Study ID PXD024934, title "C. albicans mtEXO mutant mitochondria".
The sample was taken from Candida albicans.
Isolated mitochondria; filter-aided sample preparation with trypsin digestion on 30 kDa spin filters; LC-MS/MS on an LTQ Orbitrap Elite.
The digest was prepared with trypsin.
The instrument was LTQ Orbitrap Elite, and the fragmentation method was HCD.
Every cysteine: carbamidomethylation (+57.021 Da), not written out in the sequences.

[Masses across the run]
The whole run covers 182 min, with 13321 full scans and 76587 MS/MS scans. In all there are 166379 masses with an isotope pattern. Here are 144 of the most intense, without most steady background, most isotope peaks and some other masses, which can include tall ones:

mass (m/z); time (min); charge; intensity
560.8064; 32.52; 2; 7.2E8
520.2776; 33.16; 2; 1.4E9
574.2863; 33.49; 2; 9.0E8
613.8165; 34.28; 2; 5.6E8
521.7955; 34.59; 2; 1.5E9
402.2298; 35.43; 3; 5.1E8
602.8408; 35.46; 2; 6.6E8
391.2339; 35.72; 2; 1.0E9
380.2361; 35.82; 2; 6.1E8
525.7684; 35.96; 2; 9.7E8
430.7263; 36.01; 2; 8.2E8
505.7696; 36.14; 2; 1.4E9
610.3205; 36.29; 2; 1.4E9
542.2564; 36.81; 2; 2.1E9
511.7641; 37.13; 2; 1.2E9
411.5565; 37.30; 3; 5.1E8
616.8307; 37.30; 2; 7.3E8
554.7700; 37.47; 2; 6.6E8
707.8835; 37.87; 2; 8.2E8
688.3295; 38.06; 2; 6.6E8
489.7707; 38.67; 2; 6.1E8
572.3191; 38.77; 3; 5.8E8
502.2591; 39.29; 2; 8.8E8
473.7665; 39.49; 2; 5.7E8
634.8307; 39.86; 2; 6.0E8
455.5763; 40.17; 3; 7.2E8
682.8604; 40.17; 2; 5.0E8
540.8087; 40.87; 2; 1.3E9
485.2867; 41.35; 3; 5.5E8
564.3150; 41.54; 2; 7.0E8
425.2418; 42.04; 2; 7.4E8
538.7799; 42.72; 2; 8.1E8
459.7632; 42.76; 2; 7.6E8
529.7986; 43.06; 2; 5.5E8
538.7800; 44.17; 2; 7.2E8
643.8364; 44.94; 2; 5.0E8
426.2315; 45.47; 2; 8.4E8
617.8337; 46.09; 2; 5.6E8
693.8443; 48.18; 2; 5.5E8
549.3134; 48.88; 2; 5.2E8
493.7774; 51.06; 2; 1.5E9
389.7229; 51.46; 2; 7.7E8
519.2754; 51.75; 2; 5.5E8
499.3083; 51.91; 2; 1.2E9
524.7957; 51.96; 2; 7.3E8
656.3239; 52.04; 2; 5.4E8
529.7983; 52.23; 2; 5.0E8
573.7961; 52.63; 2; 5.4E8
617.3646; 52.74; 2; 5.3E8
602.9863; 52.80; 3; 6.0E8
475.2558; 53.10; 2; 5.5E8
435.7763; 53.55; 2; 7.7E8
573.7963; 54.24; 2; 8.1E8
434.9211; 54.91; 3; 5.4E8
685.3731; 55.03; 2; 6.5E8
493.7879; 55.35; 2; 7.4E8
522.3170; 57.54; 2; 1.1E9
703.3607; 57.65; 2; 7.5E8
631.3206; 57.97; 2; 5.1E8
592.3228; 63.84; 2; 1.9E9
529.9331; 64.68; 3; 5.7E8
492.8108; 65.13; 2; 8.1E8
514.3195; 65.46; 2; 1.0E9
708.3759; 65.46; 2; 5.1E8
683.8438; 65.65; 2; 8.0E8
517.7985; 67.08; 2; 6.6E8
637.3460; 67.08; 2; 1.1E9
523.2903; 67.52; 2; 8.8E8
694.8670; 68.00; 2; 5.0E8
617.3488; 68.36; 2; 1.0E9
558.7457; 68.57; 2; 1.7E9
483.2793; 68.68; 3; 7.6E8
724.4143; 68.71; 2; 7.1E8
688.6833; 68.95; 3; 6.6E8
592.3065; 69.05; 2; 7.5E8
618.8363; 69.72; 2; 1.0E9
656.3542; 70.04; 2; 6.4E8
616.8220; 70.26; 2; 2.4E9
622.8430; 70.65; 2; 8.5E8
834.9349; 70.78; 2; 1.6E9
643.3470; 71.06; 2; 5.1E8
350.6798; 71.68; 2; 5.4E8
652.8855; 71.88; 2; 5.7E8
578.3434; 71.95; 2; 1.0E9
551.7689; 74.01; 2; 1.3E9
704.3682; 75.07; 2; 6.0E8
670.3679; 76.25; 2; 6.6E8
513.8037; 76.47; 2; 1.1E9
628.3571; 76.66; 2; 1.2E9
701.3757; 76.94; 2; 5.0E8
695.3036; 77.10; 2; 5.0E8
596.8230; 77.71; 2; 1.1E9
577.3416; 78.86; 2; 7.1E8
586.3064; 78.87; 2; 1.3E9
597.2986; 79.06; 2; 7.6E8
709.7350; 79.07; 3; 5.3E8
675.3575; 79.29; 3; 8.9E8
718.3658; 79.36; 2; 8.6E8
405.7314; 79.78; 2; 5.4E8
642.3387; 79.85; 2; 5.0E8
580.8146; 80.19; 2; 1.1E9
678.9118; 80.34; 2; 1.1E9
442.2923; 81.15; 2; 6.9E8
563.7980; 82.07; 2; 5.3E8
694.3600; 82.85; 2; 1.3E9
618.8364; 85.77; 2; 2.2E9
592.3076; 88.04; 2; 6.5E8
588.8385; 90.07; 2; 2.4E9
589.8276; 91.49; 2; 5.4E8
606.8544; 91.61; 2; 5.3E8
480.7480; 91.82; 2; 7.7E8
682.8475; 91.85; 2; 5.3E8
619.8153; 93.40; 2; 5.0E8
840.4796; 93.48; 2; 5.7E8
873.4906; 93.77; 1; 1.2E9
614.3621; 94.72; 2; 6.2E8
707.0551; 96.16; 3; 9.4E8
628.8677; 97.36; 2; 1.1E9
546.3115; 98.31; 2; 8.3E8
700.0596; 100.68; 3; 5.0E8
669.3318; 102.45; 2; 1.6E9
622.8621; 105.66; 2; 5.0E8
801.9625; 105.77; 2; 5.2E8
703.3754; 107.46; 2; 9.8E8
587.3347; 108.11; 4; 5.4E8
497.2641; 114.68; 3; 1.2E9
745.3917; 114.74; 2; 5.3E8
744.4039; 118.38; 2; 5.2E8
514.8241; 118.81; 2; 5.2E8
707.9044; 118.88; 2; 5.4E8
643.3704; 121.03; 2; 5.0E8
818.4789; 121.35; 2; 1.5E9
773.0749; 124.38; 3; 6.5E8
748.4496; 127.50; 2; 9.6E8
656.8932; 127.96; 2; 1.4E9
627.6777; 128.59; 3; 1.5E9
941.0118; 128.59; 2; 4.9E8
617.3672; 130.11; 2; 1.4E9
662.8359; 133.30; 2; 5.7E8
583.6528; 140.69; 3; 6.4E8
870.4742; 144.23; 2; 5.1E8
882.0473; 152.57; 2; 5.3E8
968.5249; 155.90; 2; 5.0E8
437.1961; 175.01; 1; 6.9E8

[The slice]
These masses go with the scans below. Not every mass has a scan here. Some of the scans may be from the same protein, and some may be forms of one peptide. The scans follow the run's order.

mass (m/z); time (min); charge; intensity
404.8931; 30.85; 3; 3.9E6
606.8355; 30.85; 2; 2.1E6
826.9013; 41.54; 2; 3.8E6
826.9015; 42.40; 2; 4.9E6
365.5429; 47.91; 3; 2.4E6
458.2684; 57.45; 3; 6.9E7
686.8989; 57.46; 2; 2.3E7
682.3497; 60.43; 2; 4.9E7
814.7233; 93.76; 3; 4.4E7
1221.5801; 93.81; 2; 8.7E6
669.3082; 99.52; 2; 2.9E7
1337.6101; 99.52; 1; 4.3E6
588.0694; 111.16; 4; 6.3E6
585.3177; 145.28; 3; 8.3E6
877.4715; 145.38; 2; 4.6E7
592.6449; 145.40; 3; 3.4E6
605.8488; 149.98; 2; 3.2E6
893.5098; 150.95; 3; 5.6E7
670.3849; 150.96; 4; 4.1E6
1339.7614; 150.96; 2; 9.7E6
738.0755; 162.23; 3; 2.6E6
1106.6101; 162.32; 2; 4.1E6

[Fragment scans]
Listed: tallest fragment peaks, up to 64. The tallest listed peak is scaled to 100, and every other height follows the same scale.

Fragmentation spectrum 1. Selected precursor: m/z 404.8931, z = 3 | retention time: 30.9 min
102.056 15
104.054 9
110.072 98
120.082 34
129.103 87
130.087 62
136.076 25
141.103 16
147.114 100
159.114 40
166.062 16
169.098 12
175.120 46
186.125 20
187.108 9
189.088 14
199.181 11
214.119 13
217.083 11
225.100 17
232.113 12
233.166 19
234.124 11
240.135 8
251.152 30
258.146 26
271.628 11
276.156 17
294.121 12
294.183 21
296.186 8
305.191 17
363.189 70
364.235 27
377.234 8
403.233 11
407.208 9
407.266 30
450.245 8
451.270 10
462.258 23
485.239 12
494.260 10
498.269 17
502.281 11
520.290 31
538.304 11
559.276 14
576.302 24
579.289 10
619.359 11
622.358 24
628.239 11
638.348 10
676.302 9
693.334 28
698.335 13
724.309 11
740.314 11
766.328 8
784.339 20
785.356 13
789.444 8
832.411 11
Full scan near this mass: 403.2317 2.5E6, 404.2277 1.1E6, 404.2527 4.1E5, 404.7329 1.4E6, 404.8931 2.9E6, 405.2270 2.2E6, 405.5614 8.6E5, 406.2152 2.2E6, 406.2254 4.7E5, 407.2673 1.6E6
Suggested sequence: IIHSSVNVSEK
Confidence: 98%
Source protein: Kexin (KEX2, A0A1D8PEG3)
Fragment annotation: 147.114 = y1+, 110.072 = imm H, 129.103 = y1-H2O+, 363.189 = y3+, 130.087 = y1-NH3+, 159.114 = int. SV-CO, 520.290 = b5-H2O+, 251.152 = int. IH, 364.235 = b3+, 258.146 = y2-H2O+, 576.302 = y5+, 462.258 = y4+, 186.125 = int. VN-CO, 225.100 = int. HS, 276.156 = y2+, 102.056 = imm E, 189.088 = int. SE-CO, 559.276 = y5-NH3+, 214.119 = int. VN, 485.239 = y9-NH3++, 169.098 = int. SV-H2O, 217.083 = int. SE, 832.411 = y8-NH3+, 199.181 = a2+, 619.359 = b6-H2O+, 538.304 = b5+, 451.270 = b4+, 187.108 = int. SV

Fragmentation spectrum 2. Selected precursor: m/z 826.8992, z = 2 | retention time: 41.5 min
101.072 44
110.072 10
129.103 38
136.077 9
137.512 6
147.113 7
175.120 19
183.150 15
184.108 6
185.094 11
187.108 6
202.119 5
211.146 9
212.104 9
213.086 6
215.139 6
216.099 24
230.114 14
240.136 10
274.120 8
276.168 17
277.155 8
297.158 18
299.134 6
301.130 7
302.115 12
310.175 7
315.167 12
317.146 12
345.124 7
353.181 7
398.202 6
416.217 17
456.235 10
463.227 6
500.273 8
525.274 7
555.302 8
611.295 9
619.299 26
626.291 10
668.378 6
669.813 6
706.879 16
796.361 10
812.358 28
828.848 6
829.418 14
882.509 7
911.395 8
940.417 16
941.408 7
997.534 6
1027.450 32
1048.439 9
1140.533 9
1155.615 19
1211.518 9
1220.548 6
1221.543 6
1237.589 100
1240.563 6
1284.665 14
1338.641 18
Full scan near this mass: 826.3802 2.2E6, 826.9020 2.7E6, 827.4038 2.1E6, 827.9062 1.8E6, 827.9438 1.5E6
Suggested sequence: VSQTPLSQGEYNSSR
Confidence: 99%
Source protein: Peroxisome assembly protein 12 (PEX12, A0A1D8PGB2)
Fragment annotation: 1237.589 = y11+, 101.072 = imm Q, 1027.450 = y9+, 812.358 = y7+, 619.299 = y11++, 216.099 = int. SQ, 175.120 = y1+, 297.158 = b3-H2O+, 1338.641 = y12+, 416.217 = b4+, 940.417 = y8+, 183.150 = int. PL-CO, 230.114 = int. QT, 315.167 = b3+, 317.146 = int. SQT, 626.291 = y5+, 212.104 = int. QT-H2O, 1140.533 = y10+, 211.146 = int. PL, 136.077 = imm Y, 299.134 = int. SQT-H2O, 1221.543 = y11-NH3+ M+1, 398.202 = b4-H2O+, 463.227 = y4+, 1220.548 = y11-NH3+, 669.813 = y12++, 187.108 = b2+, 202.119 = int. QT-CO

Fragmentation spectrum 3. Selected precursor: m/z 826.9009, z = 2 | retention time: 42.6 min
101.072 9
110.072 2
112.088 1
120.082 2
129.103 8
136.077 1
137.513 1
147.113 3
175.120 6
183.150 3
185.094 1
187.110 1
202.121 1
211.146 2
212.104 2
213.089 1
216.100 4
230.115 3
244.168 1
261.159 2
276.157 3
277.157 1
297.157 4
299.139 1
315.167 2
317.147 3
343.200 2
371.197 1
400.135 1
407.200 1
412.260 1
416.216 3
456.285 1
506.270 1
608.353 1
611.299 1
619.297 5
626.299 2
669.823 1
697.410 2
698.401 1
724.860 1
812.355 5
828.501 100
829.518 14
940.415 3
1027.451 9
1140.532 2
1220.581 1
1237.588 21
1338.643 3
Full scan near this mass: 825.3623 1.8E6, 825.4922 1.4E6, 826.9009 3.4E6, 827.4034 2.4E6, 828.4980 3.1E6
The same precursor as scan 2. The peaks in common include scan 2's y7+, y8+, y9+, y10+, y11+, y11++, y12+ and y12++.
Suggested sequence: VSQTPLSQGEYNSSR
Confidence: 99%
Source protein: Peroxisome assembly protein 12 (PEX12, A0A1D8PGB2)
Fragment annotation: 1237.588 = y11+, 101.072 = imm Q, 1027.451 = y9+, 175.120 = y1+, 619.297 = y11++, 812.355 = y7+, 297.157 = b3-H2O+, 940.415 = y8+, 416.216 = b4+, 1338.643 = y12+, 317.147 = int. SQT, 1140.532 = y10+, 315.167 = b3+, 626.299 = y5+, 299.139 = int. SQT-H2O, 187.110 = b2+, 112.088 = imm R-NH3, 136.077 = imm Y, 669.823 = y12++

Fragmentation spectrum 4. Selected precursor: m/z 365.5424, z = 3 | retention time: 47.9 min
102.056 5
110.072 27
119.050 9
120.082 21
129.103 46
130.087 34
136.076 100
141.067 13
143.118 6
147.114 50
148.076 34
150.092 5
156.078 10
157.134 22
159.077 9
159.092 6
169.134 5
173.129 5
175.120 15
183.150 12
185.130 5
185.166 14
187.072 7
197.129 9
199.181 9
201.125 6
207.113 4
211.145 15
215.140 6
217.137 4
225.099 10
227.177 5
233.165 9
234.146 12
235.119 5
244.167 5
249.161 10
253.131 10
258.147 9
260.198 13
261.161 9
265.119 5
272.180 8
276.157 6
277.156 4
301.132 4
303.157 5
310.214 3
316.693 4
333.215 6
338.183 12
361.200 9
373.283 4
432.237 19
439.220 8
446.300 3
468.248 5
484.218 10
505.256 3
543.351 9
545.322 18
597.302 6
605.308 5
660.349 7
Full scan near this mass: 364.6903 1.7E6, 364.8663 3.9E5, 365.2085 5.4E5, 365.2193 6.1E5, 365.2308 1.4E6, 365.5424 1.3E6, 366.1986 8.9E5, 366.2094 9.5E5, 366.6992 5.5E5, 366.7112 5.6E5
Suggested sequence: YILVHYASK via the M+1 peak
Confidence: 98%
Source protein: Peroxisome assembly protein 12 (PEX12, A0A1D8PGB2)
Fragment annotation: 136.076 = imm Y, 147.114 = y1+, 129.103 = y1-H2O+, 130.087 = y1-NH3+, 110.072 = imm H, 234.146 = y2+, 249.161 = a2+, 605.308 = y5+, 468.248 = y4+, 303.157 = y5++, 277.156 = b2+

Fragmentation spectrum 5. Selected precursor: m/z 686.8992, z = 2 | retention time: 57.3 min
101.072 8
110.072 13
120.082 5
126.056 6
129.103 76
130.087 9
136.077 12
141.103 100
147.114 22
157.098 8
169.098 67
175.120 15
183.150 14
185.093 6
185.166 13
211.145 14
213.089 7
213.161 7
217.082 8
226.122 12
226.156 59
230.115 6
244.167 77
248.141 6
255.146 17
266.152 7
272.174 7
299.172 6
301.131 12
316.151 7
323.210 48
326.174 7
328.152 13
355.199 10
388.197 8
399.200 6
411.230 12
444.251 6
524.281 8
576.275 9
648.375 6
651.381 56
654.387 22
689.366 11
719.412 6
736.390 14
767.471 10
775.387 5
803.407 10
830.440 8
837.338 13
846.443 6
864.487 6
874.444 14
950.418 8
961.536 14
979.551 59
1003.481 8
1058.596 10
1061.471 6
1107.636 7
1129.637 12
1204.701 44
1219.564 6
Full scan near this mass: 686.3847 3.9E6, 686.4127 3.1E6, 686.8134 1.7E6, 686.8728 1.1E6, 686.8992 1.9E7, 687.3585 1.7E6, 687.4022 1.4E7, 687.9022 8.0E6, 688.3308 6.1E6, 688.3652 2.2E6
Suggested sequence: APPKPDIPIAEPK
Confidence: 99%
Source protein: NAD(P)H quinone oxidoreductase PST2 (PST2, Q59Y37)
Fragment annotation: 141.103 = a2+, 244.167 = y2+, 129.103 = y1-H2O+, 169.098 = b2+, 226.156 = y2-H2O+, 979.551 = y9+, 651.381 = y12++, 323.210 = int. PPK, 1204.701 = y11+, 654.387 = y6+, 147.114 = y1+, 211.145 = int. IP, 183.150 = int. IP-CO, 961.536 = y9-H2O+, 1129.637 = b11+, 411.230 = int. PIAE, 767.471 = y7+, 355.199 = y3-H2O+, 130.087 = y1-NH3+, 326.174 = int. PDI, 213.089 = int. PD, 266.152 = b3+, 864.487 = y8-H2O+, 648.375 = int. PPKPDI, 185.093 = int. PD-CO, 444.251 = y4+, 719.412 = b7+, 248.141 = b3-H2O+

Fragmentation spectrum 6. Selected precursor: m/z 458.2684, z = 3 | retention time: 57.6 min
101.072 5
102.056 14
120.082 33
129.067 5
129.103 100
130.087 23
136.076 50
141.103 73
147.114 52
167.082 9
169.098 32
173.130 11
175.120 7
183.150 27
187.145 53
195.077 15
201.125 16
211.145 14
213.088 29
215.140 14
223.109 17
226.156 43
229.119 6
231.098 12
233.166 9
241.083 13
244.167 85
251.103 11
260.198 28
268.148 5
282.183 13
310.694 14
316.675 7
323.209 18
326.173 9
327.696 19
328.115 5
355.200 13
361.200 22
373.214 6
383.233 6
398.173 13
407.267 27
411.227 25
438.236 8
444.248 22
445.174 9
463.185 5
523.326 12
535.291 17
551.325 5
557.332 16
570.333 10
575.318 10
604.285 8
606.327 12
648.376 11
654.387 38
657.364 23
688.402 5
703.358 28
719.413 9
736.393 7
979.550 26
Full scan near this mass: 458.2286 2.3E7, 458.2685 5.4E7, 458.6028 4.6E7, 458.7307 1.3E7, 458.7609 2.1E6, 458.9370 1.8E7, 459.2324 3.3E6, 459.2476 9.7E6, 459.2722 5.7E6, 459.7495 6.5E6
The same neutral mass as scan 5, at another charge and at about the same time. The peaks in common include that scan's b2+, b7+, y1+, y2+, y4+, y6+ and y9+.
Suggested sequence: APPKPDIPIAEPK
Confidence: 99%
Source protein: NAD(P)H quinone oxidoreductase PST2 (PST2, Q59Y37)
Fragment annotation: 129.103 = y1-H2O+, 244.167 = y2+, 141.103 = a2+, 147.114 = y1+, 226.156 = y2-H2O+, 654.387 = y6+, 169.098 = b2+, 979.550 = y9+, 411.227 = int. PIAE, 130.087 = y1-NH3+, 444.248 = y4+, 327.696 = y6++, 323.209 = int. PPK, 535.291 = int. PPKPD, 557.332 = y5+, 102.056 = imm E, 282.183 = int. PIA, 355.200 = y3-H2O+, 606.327 = b6+, 648.376 = int. PPKPDI, 719.413 = b7+, 326.173 = int. PDI, 438.236 = int. PKPD, 373.214 = y3+, 551.325 = int. PKPDI

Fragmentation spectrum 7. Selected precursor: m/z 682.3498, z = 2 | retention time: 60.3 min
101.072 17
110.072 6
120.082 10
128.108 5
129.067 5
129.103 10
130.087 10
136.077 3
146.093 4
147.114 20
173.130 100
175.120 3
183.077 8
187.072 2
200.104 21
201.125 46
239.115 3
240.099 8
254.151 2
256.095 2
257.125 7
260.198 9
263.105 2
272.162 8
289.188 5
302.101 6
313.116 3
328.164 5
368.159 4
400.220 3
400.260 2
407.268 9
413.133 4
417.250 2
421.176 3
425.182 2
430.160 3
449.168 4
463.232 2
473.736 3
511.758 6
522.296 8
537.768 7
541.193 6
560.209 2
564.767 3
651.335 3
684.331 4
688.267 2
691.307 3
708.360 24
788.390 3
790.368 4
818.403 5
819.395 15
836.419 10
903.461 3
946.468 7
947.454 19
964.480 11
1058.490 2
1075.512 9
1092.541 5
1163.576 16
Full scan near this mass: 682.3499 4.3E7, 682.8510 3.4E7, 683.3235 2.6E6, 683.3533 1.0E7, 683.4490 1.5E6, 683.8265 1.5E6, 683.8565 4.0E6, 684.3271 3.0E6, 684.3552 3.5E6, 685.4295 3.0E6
Suggested sequence: SIAQQQGEDFIK
Confidence: 99%
Source protein: NAD(P)H quinone oxidoreductase PST2 (PST2, Q59Y37)
Fragment annotation: 173.130 = a2+, 201.125 = b2+, 708.360 = y6+, 200.104 = int. AQ, 147.114 = y1+, 947.454 = y8-NH3+, 101.072 = imm Q, 1163.576 = y10+, 819.395 = y7-NH3+, 964.480 = y8+, 129.103 = y1-H2O+, 130.087 = y1-NH3+, 836.419 = y7+, 120.082 = imm F, 407.268 = y3+, 1075.512 = y9-NH3+, 260.198 = y2+, 522.296 = y4+, 272.162 = b3+, 257.125 = int. QQ, 537.768 = y9-H2O++, 946.468 = y8-H2O+, 302.101 = int. GED, 1092.541 = y9+, 818.403 = y7-H2O+, 328.164 = int. AQQ, 449.168 = int. GEDF, 473.736 = y8-H2O++, 651.335 = y5+, 430.160 = int. QGED, 400.220 = b4+, 187.072 = int. GE, 263.105 = int. DF, 254.151 = b3-H2O+

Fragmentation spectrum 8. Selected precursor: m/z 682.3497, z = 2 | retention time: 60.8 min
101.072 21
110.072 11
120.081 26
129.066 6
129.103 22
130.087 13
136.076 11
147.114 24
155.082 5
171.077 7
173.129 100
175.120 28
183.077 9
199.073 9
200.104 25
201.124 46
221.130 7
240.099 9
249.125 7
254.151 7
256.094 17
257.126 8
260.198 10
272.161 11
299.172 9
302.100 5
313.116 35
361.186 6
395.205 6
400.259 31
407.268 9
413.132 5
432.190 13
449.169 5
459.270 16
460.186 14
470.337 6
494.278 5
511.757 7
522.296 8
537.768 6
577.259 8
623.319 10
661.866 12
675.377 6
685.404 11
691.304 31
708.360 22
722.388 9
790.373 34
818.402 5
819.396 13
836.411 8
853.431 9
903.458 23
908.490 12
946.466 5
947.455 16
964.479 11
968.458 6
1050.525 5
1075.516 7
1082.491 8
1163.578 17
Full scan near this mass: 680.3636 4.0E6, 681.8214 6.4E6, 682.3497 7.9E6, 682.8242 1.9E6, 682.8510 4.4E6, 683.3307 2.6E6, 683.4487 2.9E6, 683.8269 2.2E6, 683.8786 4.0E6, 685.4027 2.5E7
Same precursor as scan 7. Shared peaks include scan 7's y1+, y2+, y3+, y4+, y6+, y7+, y8+ and y10+.
Suggested sequence: SIAQQQGEDFIK
Confidence: 99%
Source protein: NAD(P)H quinone oxidoreductase PST2 (PST2, Q59Y37)
Fragment annotation: 173.129 = a2+, 201.124 = b2+, 120.081 = imm F, 200.104 = int. AQ, 147.114 = y1+, 708.360 = y6+, 129.103 = y1-H2O+, 101.072 = imm Q, 1163.578 = y10+, 947.455 = y8-NH3+, 130.087 = y1-NH3+, 819.396 = y7-NH3+, 964.479 = y8+, 272.161 = b3+, 260.198 = y2+, 407.268 = y3+, 522.296 = y4+, 836.411 = y7+, 257.126 = int. QQ, 1075.516 = y9-NH3+, 254.151 = b3-H2O+, 537.768 = y9-H2O++, 946.466 = y8-H2O+, 818.402 = y7-H2O+, 449.169 = int. GEDF, 302.100 = int. GED

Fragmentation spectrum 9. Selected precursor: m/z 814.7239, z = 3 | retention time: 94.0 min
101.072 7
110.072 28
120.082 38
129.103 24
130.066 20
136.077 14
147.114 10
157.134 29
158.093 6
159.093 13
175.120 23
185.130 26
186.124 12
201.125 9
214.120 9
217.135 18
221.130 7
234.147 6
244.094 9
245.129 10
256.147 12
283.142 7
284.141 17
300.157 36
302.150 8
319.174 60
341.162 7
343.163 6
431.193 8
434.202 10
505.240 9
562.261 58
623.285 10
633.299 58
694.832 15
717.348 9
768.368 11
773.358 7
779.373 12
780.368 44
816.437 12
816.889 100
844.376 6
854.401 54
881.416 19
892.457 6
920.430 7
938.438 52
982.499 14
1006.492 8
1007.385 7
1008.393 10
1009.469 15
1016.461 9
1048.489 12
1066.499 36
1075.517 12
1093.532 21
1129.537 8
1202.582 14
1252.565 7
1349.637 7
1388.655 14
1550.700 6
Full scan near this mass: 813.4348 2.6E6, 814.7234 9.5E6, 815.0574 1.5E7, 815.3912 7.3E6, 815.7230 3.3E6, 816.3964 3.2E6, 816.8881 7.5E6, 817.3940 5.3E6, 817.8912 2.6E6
Suggested sequence: LADLNEVHGGSPWGAGTFAGADGSR
Confidence: 99%
Source protein: NAD(P)H quinone oxidoreductase PST2 (PST2, Q59Y37)
Fragment annotation: 319.174 = y3+, 633.299 = y7+, 562.261 = y6+, 938.438 = y10+, 780.368 = y8+, 120.082 = imm F, 300.157 = b3+, 1066.499 = y12+, 157.134 = a2+, 110.072 = imm H, 185.130 = b2+, 175.120 = y1+, 1093.532 = b11+, 881.416 = y9+, 284.141 = int. PW, 1009.469 = y11+, 159.093 = imm W, 256.147 = int. PW-CO, 1048.489 = y12-H2O+, 1075.517 = b11-H2O+, 434.202 = y4+, 245.129 = y2-NH3+, 505.240 = y5+, 244.094 = int. NE, 717.348 = b14++, 1006.492 = b10+, 302.150 = y3-NH3+, 920.430 = y10-H2O+, 1349.637 = y14+, 341.162 = int. PWG, 1550.700 = y17+, 892.457 = b8+, 343.163 = int. DLN, 158.093 = y1-NH3+

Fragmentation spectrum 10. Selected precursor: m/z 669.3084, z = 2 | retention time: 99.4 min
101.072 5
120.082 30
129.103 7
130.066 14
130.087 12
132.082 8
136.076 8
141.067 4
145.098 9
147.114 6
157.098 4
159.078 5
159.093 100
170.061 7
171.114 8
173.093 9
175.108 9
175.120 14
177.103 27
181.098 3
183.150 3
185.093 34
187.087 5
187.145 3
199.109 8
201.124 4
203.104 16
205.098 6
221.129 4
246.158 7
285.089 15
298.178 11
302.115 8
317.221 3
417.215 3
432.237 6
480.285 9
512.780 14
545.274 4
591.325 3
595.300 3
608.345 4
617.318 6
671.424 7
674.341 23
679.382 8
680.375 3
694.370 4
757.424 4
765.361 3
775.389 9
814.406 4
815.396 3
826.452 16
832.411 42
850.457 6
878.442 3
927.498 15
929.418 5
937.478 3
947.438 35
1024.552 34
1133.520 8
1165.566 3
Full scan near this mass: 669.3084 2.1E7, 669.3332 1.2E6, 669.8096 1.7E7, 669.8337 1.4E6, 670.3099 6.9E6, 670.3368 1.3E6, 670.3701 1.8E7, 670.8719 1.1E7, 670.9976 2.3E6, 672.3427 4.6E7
Suggested sequence: GFWDGTGGQWAR
Confidence: 99%
Source protein: NAD(P)H quinone oxidoreductase PST2 (PST2, Q59Y37)
Fragment annotation: 159.093 = imm W, 832.411 = y8+, 947.438 = y9+, 120.082 = imm F, 177.103 = a2+, 674.341 = y6+, 175.120 = y1+, 775.389 = y7+, 1133.520 = y10+, 302.115 = int. WD, 246.158 = y2+, 432.237 = y3+, 617.318 = y5+, 205.098 = b2+, 187.087 = b2-H2O+, 101.072 = imm Q, 159.078 = int. GT, 141.067 = int. GT-H2O, 814.406 = y8-H2O+
Looks chimeric with: TAADEGVVSFWR (2+), giving 173.093 = b2+, 595.300 = y4+, 694.370 = y5+, 850.457 = y7+, 1165.566 = y10+

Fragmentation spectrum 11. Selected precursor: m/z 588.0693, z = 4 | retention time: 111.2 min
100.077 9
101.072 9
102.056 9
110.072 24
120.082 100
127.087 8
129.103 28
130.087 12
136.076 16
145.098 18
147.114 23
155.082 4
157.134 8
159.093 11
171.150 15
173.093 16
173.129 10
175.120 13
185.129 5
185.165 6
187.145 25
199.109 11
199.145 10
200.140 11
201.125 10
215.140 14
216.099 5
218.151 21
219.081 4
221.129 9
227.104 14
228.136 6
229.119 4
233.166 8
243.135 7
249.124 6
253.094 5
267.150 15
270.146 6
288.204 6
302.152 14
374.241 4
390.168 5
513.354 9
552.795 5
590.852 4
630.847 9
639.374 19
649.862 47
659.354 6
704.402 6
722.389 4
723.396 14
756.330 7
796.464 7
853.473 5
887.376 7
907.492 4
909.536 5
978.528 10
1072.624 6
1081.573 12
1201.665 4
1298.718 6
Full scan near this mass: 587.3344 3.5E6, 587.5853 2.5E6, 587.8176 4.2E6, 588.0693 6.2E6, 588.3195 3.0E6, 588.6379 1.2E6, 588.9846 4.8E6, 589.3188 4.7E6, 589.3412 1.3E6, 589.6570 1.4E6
Suggested sequence: KLDIHDPEFTTQWHLINLK via the M+1 peak
Confidence: 40%
Competing matches: PMNIFIDRSNNIKVGDFGLAK [10%]
The fragments do not clearly separate these candidates.
Source protein: Kexin (KEX2, A0A1D8PEG3), if the peptide is right
Fragment annotation for the first candidate: 120.082 = imm F, 129.103 = y1-H2O+, 110.072 = imm H, 147.114 = y1+, 723.396 = b6+ M+1, 130.087 = y1-NH3+, 159.093 = imm W, 102.056 = imm E, 101.072 = imm Q, 374.241 = y3+, 722.389 = b6+

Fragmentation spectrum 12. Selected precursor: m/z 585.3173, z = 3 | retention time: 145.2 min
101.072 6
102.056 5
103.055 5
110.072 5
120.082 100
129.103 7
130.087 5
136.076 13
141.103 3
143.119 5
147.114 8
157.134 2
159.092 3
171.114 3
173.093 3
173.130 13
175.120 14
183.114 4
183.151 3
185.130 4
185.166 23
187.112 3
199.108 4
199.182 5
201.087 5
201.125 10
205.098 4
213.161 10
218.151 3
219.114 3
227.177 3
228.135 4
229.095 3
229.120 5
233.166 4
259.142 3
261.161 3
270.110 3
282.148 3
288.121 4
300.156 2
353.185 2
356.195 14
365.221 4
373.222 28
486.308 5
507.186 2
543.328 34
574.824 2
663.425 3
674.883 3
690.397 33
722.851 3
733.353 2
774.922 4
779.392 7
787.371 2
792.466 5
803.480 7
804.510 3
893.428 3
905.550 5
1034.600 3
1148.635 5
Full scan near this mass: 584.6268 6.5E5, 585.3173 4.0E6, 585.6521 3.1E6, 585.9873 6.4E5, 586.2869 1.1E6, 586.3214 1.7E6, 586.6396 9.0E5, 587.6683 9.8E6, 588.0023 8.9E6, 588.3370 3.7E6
Suggested sequence: ILNNYDAFLFGIPTR
Confidence: 99%
Source protein: NAD(P)H quinone oxidoreductase PST2 (PST2, Q59Y37)
Fragment annotation: 120.082 = imm F, 543.328 = y5+, 690.397 = y6+, 373.222 = y3+, 356.195 = y3-NH3+, 175.120 = y1+, 136.076 = imm Y, 803.480 = y7+, 199.182 = a2+, 486.308 = y4+, 143.119 = int. GI-CO, 233.166 = int. FL-CO, 228.135 = int. LN, 205.098 = int. FG, 199.108 = int. PT, 259.142 = y2-NH3+, 171.114 = int. GI, 261.161 = int. FL, 227.177 = b2+, 229.095 = int. NN, 219.114 = int. AF, 187.112 = y3++, 787.371 = b7-NH3+, 733.353 = b6+, 507.186 = int. NNYD

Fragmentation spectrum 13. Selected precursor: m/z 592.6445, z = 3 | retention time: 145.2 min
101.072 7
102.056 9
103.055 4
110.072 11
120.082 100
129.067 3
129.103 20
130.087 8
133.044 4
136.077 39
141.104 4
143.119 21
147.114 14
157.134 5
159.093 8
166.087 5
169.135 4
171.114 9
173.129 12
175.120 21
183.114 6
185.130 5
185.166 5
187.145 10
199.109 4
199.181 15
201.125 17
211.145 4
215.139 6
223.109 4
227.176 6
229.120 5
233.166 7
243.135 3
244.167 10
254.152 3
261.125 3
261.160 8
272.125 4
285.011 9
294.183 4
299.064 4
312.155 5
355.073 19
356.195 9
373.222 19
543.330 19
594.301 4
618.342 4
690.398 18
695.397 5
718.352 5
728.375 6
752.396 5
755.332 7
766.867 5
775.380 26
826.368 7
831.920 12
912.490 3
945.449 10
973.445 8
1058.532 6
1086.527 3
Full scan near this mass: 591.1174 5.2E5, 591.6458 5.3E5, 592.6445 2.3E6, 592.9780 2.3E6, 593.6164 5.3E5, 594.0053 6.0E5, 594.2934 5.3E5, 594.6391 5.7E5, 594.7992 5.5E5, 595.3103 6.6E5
Compared with scan 12, this peptide measures about 21.98 Da heavier. Recurring here: scan 12's b2+, y1+, y3+, y5+ and y6+. Shifted by that mass: scan 12's b6+ to 755.332.
Suggested sequence: ILNNYDAFLFGIPTR and a sodium ion in place of a proton (+21.982 Da), position not fixed by the fragments
Confidence: 90%
Source protein: NAD(P)H quinone oxidoreductase PST2 (PST2, Q59Y37)
Fragment annotation: 120.082 = imm F, 136.077 = imm Y, 775.380 = y13++, 175.120 = y1+, 143.119 = int. GI-CO, 543.330 = y5+, 373.222 = y3+, 690.398 = y6+, 199.181 = a2+, 831.920 = y14++, 945.449 = a8+, 356.195 = y3-NH3+, 171.114 = int. GI, 973.445 = b8+, 261.160 = int. FL, 755.332 = b6+, 233.166 = int. FL-CO, 826.368 = b7+, 1058.532 = a9+, 227.176 = b2+, 718.352 = y12++, 766.867 = y13-NH3++, 199.109 = int. PT, 211.145 = int. IP, 1086.527 = b9+

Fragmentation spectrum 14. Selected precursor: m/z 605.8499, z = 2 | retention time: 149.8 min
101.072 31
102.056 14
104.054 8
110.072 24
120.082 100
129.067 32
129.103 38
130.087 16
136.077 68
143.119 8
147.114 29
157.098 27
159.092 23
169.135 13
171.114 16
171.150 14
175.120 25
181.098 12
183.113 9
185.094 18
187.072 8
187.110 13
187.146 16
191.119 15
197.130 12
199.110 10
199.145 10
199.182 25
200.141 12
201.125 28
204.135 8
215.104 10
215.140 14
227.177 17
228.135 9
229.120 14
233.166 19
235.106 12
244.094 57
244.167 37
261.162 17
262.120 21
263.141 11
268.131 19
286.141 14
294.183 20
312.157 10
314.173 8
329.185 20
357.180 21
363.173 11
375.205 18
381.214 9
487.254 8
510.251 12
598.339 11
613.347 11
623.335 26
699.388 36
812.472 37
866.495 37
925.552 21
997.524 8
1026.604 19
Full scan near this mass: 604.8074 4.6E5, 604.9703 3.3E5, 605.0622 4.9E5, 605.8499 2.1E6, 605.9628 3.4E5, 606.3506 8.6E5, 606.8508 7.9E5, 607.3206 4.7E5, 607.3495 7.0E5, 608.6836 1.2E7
Suggested sequence: SPTLLTYLFR
Confidence: 99%
Source protein: Peroxisome assembly protein 12 (PEX12, A0A1D8PGB2)
Fragment annotation: 120.082 = imm F, 136.077 = imm Y, 812.472 = y6+, 699.388 = y5+, 157.098 = a2+, 175.120 = y1+, 925.552 = y7+, 268.131 = b3-H2O+, 1026.604 = y8+, 185.094 = b2+, 286.141 = b3+, 598.339 = y4+, 381.214 = b4-H2O+

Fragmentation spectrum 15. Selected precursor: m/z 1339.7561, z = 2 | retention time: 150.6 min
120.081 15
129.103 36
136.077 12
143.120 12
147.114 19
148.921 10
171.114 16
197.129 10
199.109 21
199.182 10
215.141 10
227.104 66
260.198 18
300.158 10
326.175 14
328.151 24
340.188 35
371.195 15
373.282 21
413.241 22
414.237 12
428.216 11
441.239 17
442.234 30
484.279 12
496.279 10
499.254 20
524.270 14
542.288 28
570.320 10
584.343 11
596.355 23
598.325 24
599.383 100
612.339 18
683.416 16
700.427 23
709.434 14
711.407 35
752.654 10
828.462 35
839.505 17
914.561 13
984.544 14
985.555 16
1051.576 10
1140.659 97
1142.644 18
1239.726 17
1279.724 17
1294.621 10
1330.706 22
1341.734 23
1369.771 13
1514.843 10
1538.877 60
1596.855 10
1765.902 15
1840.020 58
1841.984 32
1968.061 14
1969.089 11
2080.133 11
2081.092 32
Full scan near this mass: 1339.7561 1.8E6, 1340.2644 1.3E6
Suggested sequence: IGIEAAGVKPDLFQVPETLTPEILK
Confidence: 99%
Source protein: NAD(P)H quinone oxidoreductase PST2 (PST2, Q59Y37)
Fragment annotation: 599.383 = y5+, 1140.659 = y10+, 227.104 = int. PE, 1538.877 = b15+, 1840.020 = y16+, 129.103 = y1-H2O+, 711.407 = b8+, 340.188 = int. PEI, 542.288 = int. PETLT, 328.151 = int. PET, 700.427 = y6+, 413.241 = b4+, 199.109 = int. TP, 373.282 = y3+, 147.114 = y1+, 260.198 = y2+, 612.339 = b7+, 1239.726 = y11+, 441.239 = int. PETL, 839.505 = b9+, 683.416 = a8+, 171.114 = b2+, 120.081 = imm F, 371.195 = int. GIEA, 326.175 = int. PDL, 914.561 = y8+, 143.120 = a2+, 484.279 = b5+, 2080.133 = b20+, 584.343 = a7+, 1051.576 = b11+, 215.141 = int. TL, 197.129 = int. VP, 1514.843 = y13+, 300.158 = int. GIE

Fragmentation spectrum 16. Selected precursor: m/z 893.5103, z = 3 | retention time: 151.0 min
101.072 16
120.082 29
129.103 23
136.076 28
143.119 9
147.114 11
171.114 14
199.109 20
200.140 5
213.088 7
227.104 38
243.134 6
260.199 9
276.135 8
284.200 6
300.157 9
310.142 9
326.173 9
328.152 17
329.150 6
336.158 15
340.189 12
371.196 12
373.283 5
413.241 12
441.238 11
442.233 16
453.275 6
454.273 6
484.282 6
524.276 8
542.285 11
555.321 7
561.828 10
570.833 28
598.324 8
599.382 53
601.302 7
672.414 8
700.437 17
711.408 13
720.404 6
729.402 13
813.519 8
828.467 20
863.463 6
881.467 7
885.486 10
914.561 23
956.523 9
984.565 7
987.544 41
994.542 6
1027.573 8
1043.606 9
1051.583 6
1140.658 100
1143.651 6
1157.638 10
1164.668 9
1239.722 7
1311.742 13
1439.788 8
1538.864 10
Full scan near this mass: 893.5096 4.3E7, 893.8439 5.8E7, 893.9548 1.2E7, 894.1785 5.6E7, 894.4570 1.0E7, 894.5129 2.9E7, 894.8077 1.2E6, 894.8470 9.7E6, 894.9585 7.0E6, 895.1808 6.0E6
Same neutral mass as scan 15, at another charge and at about the same time. Shared peaks include that scan's y1+, y2+, y3+, y5+, y6+, y8+, y10+ and y11+.
Suggested sequence: IGIEAAGVKPDLFQVPETLTPEILK
Confidence: 99%
Source protein: NAD(P)H quinone oxidoreductase PST2 (PST2, Q59Y37)
Fragment annotation: 1140.658 = y10+, 599.382 = y5+, 227.104 = int. PE, 120.082 = imm F, 570.833 = y10++, 914.561 = y8+, 129.103 = y1-H2O+, 199.109 = int. TP, 328.152 = int. PET, 700.437 = y6+, 101.072 = imm Q, 171.114 = b2+, 1311.742 = b13+, 711.408 = b8+, 340.189 = int. PEI, 413.241 = b4+, 371.196 = int. GIEA, 542.285 = int. PETLT, 441.238 = int. PETL, 147.114 = y1+, 1538.864 = b15+, 561.828 = y10-H2O++, 300.157 = int. GIE, 326.173 = int. PDL, 1164.668 = b12+, 310.142 = int. PET-H2O, 143.119 = a2+, 1043.606 = y9+, 260.199 = y2+, 813.519 = y7+, 1439.788 = b14+, 276.135 = int. FQ, 601.302 = int. PDLFQ, 213.088 = int. PD, 984.565 = y17++, 1239.722 = y11+, 555.321 = b6+, 284.200 = b3+, 453.275 = int. PEIL, 1051.583 = b11+, 243.134 = int. IE, 454.273 = int. KPDL, 720.404 = b14++, 484.282 = b5+, 329.150 = int. EAAG, 373.283 = y3+

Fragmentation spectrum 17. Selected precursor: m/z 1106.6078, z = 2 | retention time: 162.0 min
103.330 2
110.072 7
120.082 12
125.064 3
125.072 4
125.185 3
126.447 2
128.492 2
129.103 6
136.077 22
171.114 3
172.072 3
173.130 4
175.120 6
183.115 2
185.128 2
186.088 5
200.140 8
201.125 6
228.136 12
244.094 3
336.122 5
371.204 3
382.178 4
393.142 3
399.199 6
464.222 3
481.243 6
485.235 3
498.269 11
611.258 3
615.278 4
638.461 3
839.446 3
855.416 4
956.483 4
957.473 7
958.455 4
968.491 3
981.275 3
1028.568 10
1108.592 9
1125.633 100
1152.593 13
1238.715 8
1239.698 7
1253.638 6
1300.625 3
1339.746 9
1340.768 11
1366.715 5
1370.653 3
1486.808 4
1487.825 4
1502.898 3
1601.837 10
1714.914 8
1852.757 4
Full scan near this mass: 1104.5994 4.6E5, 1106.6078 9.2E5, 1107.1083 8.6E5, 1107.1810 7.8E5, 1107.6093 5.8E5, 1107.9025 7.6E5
Suggested sequence: NLGNVLDFTLPPPSSLTSALR
Confidence: 99%
Source protein: Peroxisome assembly protein 12 (PEX12, A0A1D8PGB2)
Fragment annotation: 1125.633 = y11+, 120.082 = imm F, 228.136 = b2+, 498.269 = b5+, 1601.837 = y15+, 1028.568 = y10+, 1108.592 = y11-NH3+, 1339.746 = y13+, 200.140 = a2+, 1714.914 = y16+, 1238.715 = y12+, 957.473 = b9-NH3+, 399.199 = b4+, 175.120 = y1+, 201.125 = int. SL, 481.243 = b5-NH3+, 1486.808 = y14+, 956.483 = b9-H2O+, 382.178 = b4-NH3+, 173.130 = int. SL-CO, 171.114 = int. LG, 172.072 = int. GN, 371.204 = a4+, 183.115 = int. SL-H2O, 185.128 = int. AL

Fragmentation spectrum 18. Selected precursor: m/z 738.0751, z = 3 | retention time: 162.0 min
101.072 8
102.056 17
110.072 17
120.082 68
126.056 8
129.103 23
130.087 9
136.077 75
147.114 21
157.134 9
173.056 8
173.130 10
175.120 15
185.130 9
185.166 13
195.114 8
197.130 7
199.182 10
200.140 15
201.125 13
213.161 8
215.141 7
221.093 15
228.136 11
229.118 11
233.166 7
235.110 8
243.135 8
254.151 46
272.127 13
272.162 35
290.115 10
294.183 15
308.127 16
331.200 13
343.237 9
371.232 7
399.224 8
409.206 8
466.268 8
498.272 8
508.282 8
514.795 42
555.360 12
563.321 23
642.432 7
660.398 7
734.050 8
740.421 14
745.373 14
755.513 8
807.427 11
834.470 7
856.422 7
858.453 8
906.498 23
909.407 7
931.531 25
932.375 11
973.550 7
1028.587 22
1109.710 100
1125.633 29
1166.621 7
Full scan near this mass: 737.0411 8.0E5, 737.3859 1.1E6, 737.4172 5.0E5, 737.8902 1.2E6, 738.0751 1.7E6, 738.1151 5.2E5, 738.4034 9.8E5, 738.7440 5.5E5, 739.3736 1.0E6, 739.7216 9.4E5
The same neutral mass as scan 17, in a different charge state and at about the same time. Shared peaks include scan 17's b2+, b5+, y1+, y10+ and y11+.
Suggested sequence: NLGNVLDFTLPPPSSLTSALR
Confidence: 90%
Source protein: Peroxisome assembly protein 12 (PEX12, A0A1D8PGB2)
Fragment annotation: 120.082 = imm F, 254.151 = int. SAL-H2O, 514.795 = y10++, 272.162 = int. SAL, 1125.633 = y11+, 931.531 = y9+, 563.321 = y11++, 1028.587 = y10+, 175.120 = y1+, 200.140 = a2+, 272.127 = int. PSS, 228.136 = b2+, 466.268 = y9++, 498.272 = b5+, 856.422 = b8-NH3+, 1166.621 = b11-H2O+, 834.470 = y8+
Looks chimeric with: YGSFIVDALVDFK (2+), giving 147.114 = y1+, 221.093 = b2+, 294.183 = y2+, 308.127 = b3+, 508.282 = y4+, 807.427 = y7+, 906.498 = y8+

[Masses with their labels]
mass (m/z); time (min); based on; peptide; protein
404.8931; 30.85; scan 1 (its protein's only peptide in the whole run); IIHSSVNVSEK; KEX2 (rests on one peptide)
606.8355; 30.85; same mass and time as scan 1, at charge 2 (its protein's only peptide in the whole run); IIHSSVNVSEK; KEX2 (rests on one peptide)
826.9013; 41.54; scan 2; VSQTPLSQGEYNSSR; PEX12
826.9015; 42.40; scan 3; VSQTPLSQGEYNSSR; PEX12
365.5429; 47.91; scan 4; YILVHYASK via the M+1 peak; PEX12
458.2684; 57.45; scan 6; APPKPDIPIAEPK; PST2
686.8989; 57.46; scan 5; APPKPDIPIAEPK; PST2
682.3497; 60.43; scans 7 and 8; SIAQQQGEDFIK; PST2
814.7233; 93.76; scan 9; LADLNEVHGGSPWGAGTFAGADGSR; PST2
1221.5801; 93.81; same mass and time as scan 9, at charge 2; LADLNEVHGGSPWGAGTFAGADGSR; PST2
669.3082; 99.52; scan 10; GFWDGTGGQWAR; PST2
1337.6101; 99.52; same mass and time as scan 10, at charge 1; GFWDGTGGQWAR; PST2
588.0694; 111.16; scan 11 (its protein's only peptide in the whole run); KLDIHDPEFTTQWHLINLK via the M+1 peak (only a guess); KEX2, if the peptide is right (rests on one peptide)
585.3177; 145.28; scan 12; ILNNYDAFLFGIPTR; PST2
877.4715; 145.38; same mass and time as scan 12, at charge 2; ILNNYDAFLFGIPTR; PST2
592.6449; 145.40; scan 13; ILNNYDAFLFGIPTR and a sodium ion in place of a proton (+21.982 Da), position not fixed by the fragments; PST2
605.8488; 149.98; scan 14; SPTLLTYLFR; PEX12
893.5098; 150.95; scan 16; IGIEAAGVKPDLFQVPETLTPEILK; PST2
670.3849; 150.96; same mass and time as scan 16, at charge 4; IGIEAAGVKPDLFQVPETLTPEILK; PST2
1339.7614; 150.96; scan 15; IGIEAAGVKPDLFQVPETLTPEILK; PST2
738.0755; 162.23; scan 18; NLGNVLDFTLPPPSSLTSALR; PEX12
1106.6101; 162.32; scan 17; NLGNVLDFTLPPPSSLTSALR; PEX12

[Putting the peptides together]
- Scans 2, 3, 4, 14, 17 and 18: 4 peptides of Peroxisome assembly protein 12 (PEX12, A0A1D8PGB2). These scans cover residues 38-46, 91-105, 207-216 and 303-323 of its 466 residues.
- Scans 5, 6, 7, 8, 9, 10, 12, 13, 15 and 16: 6 peptides of NAD(P)H quinone oxidoreductase PST2 (PST2, Q59Y37). These scans cover residues 26-50, 54-81, 91-102, 151-175 and 183-194 of its 201 residues.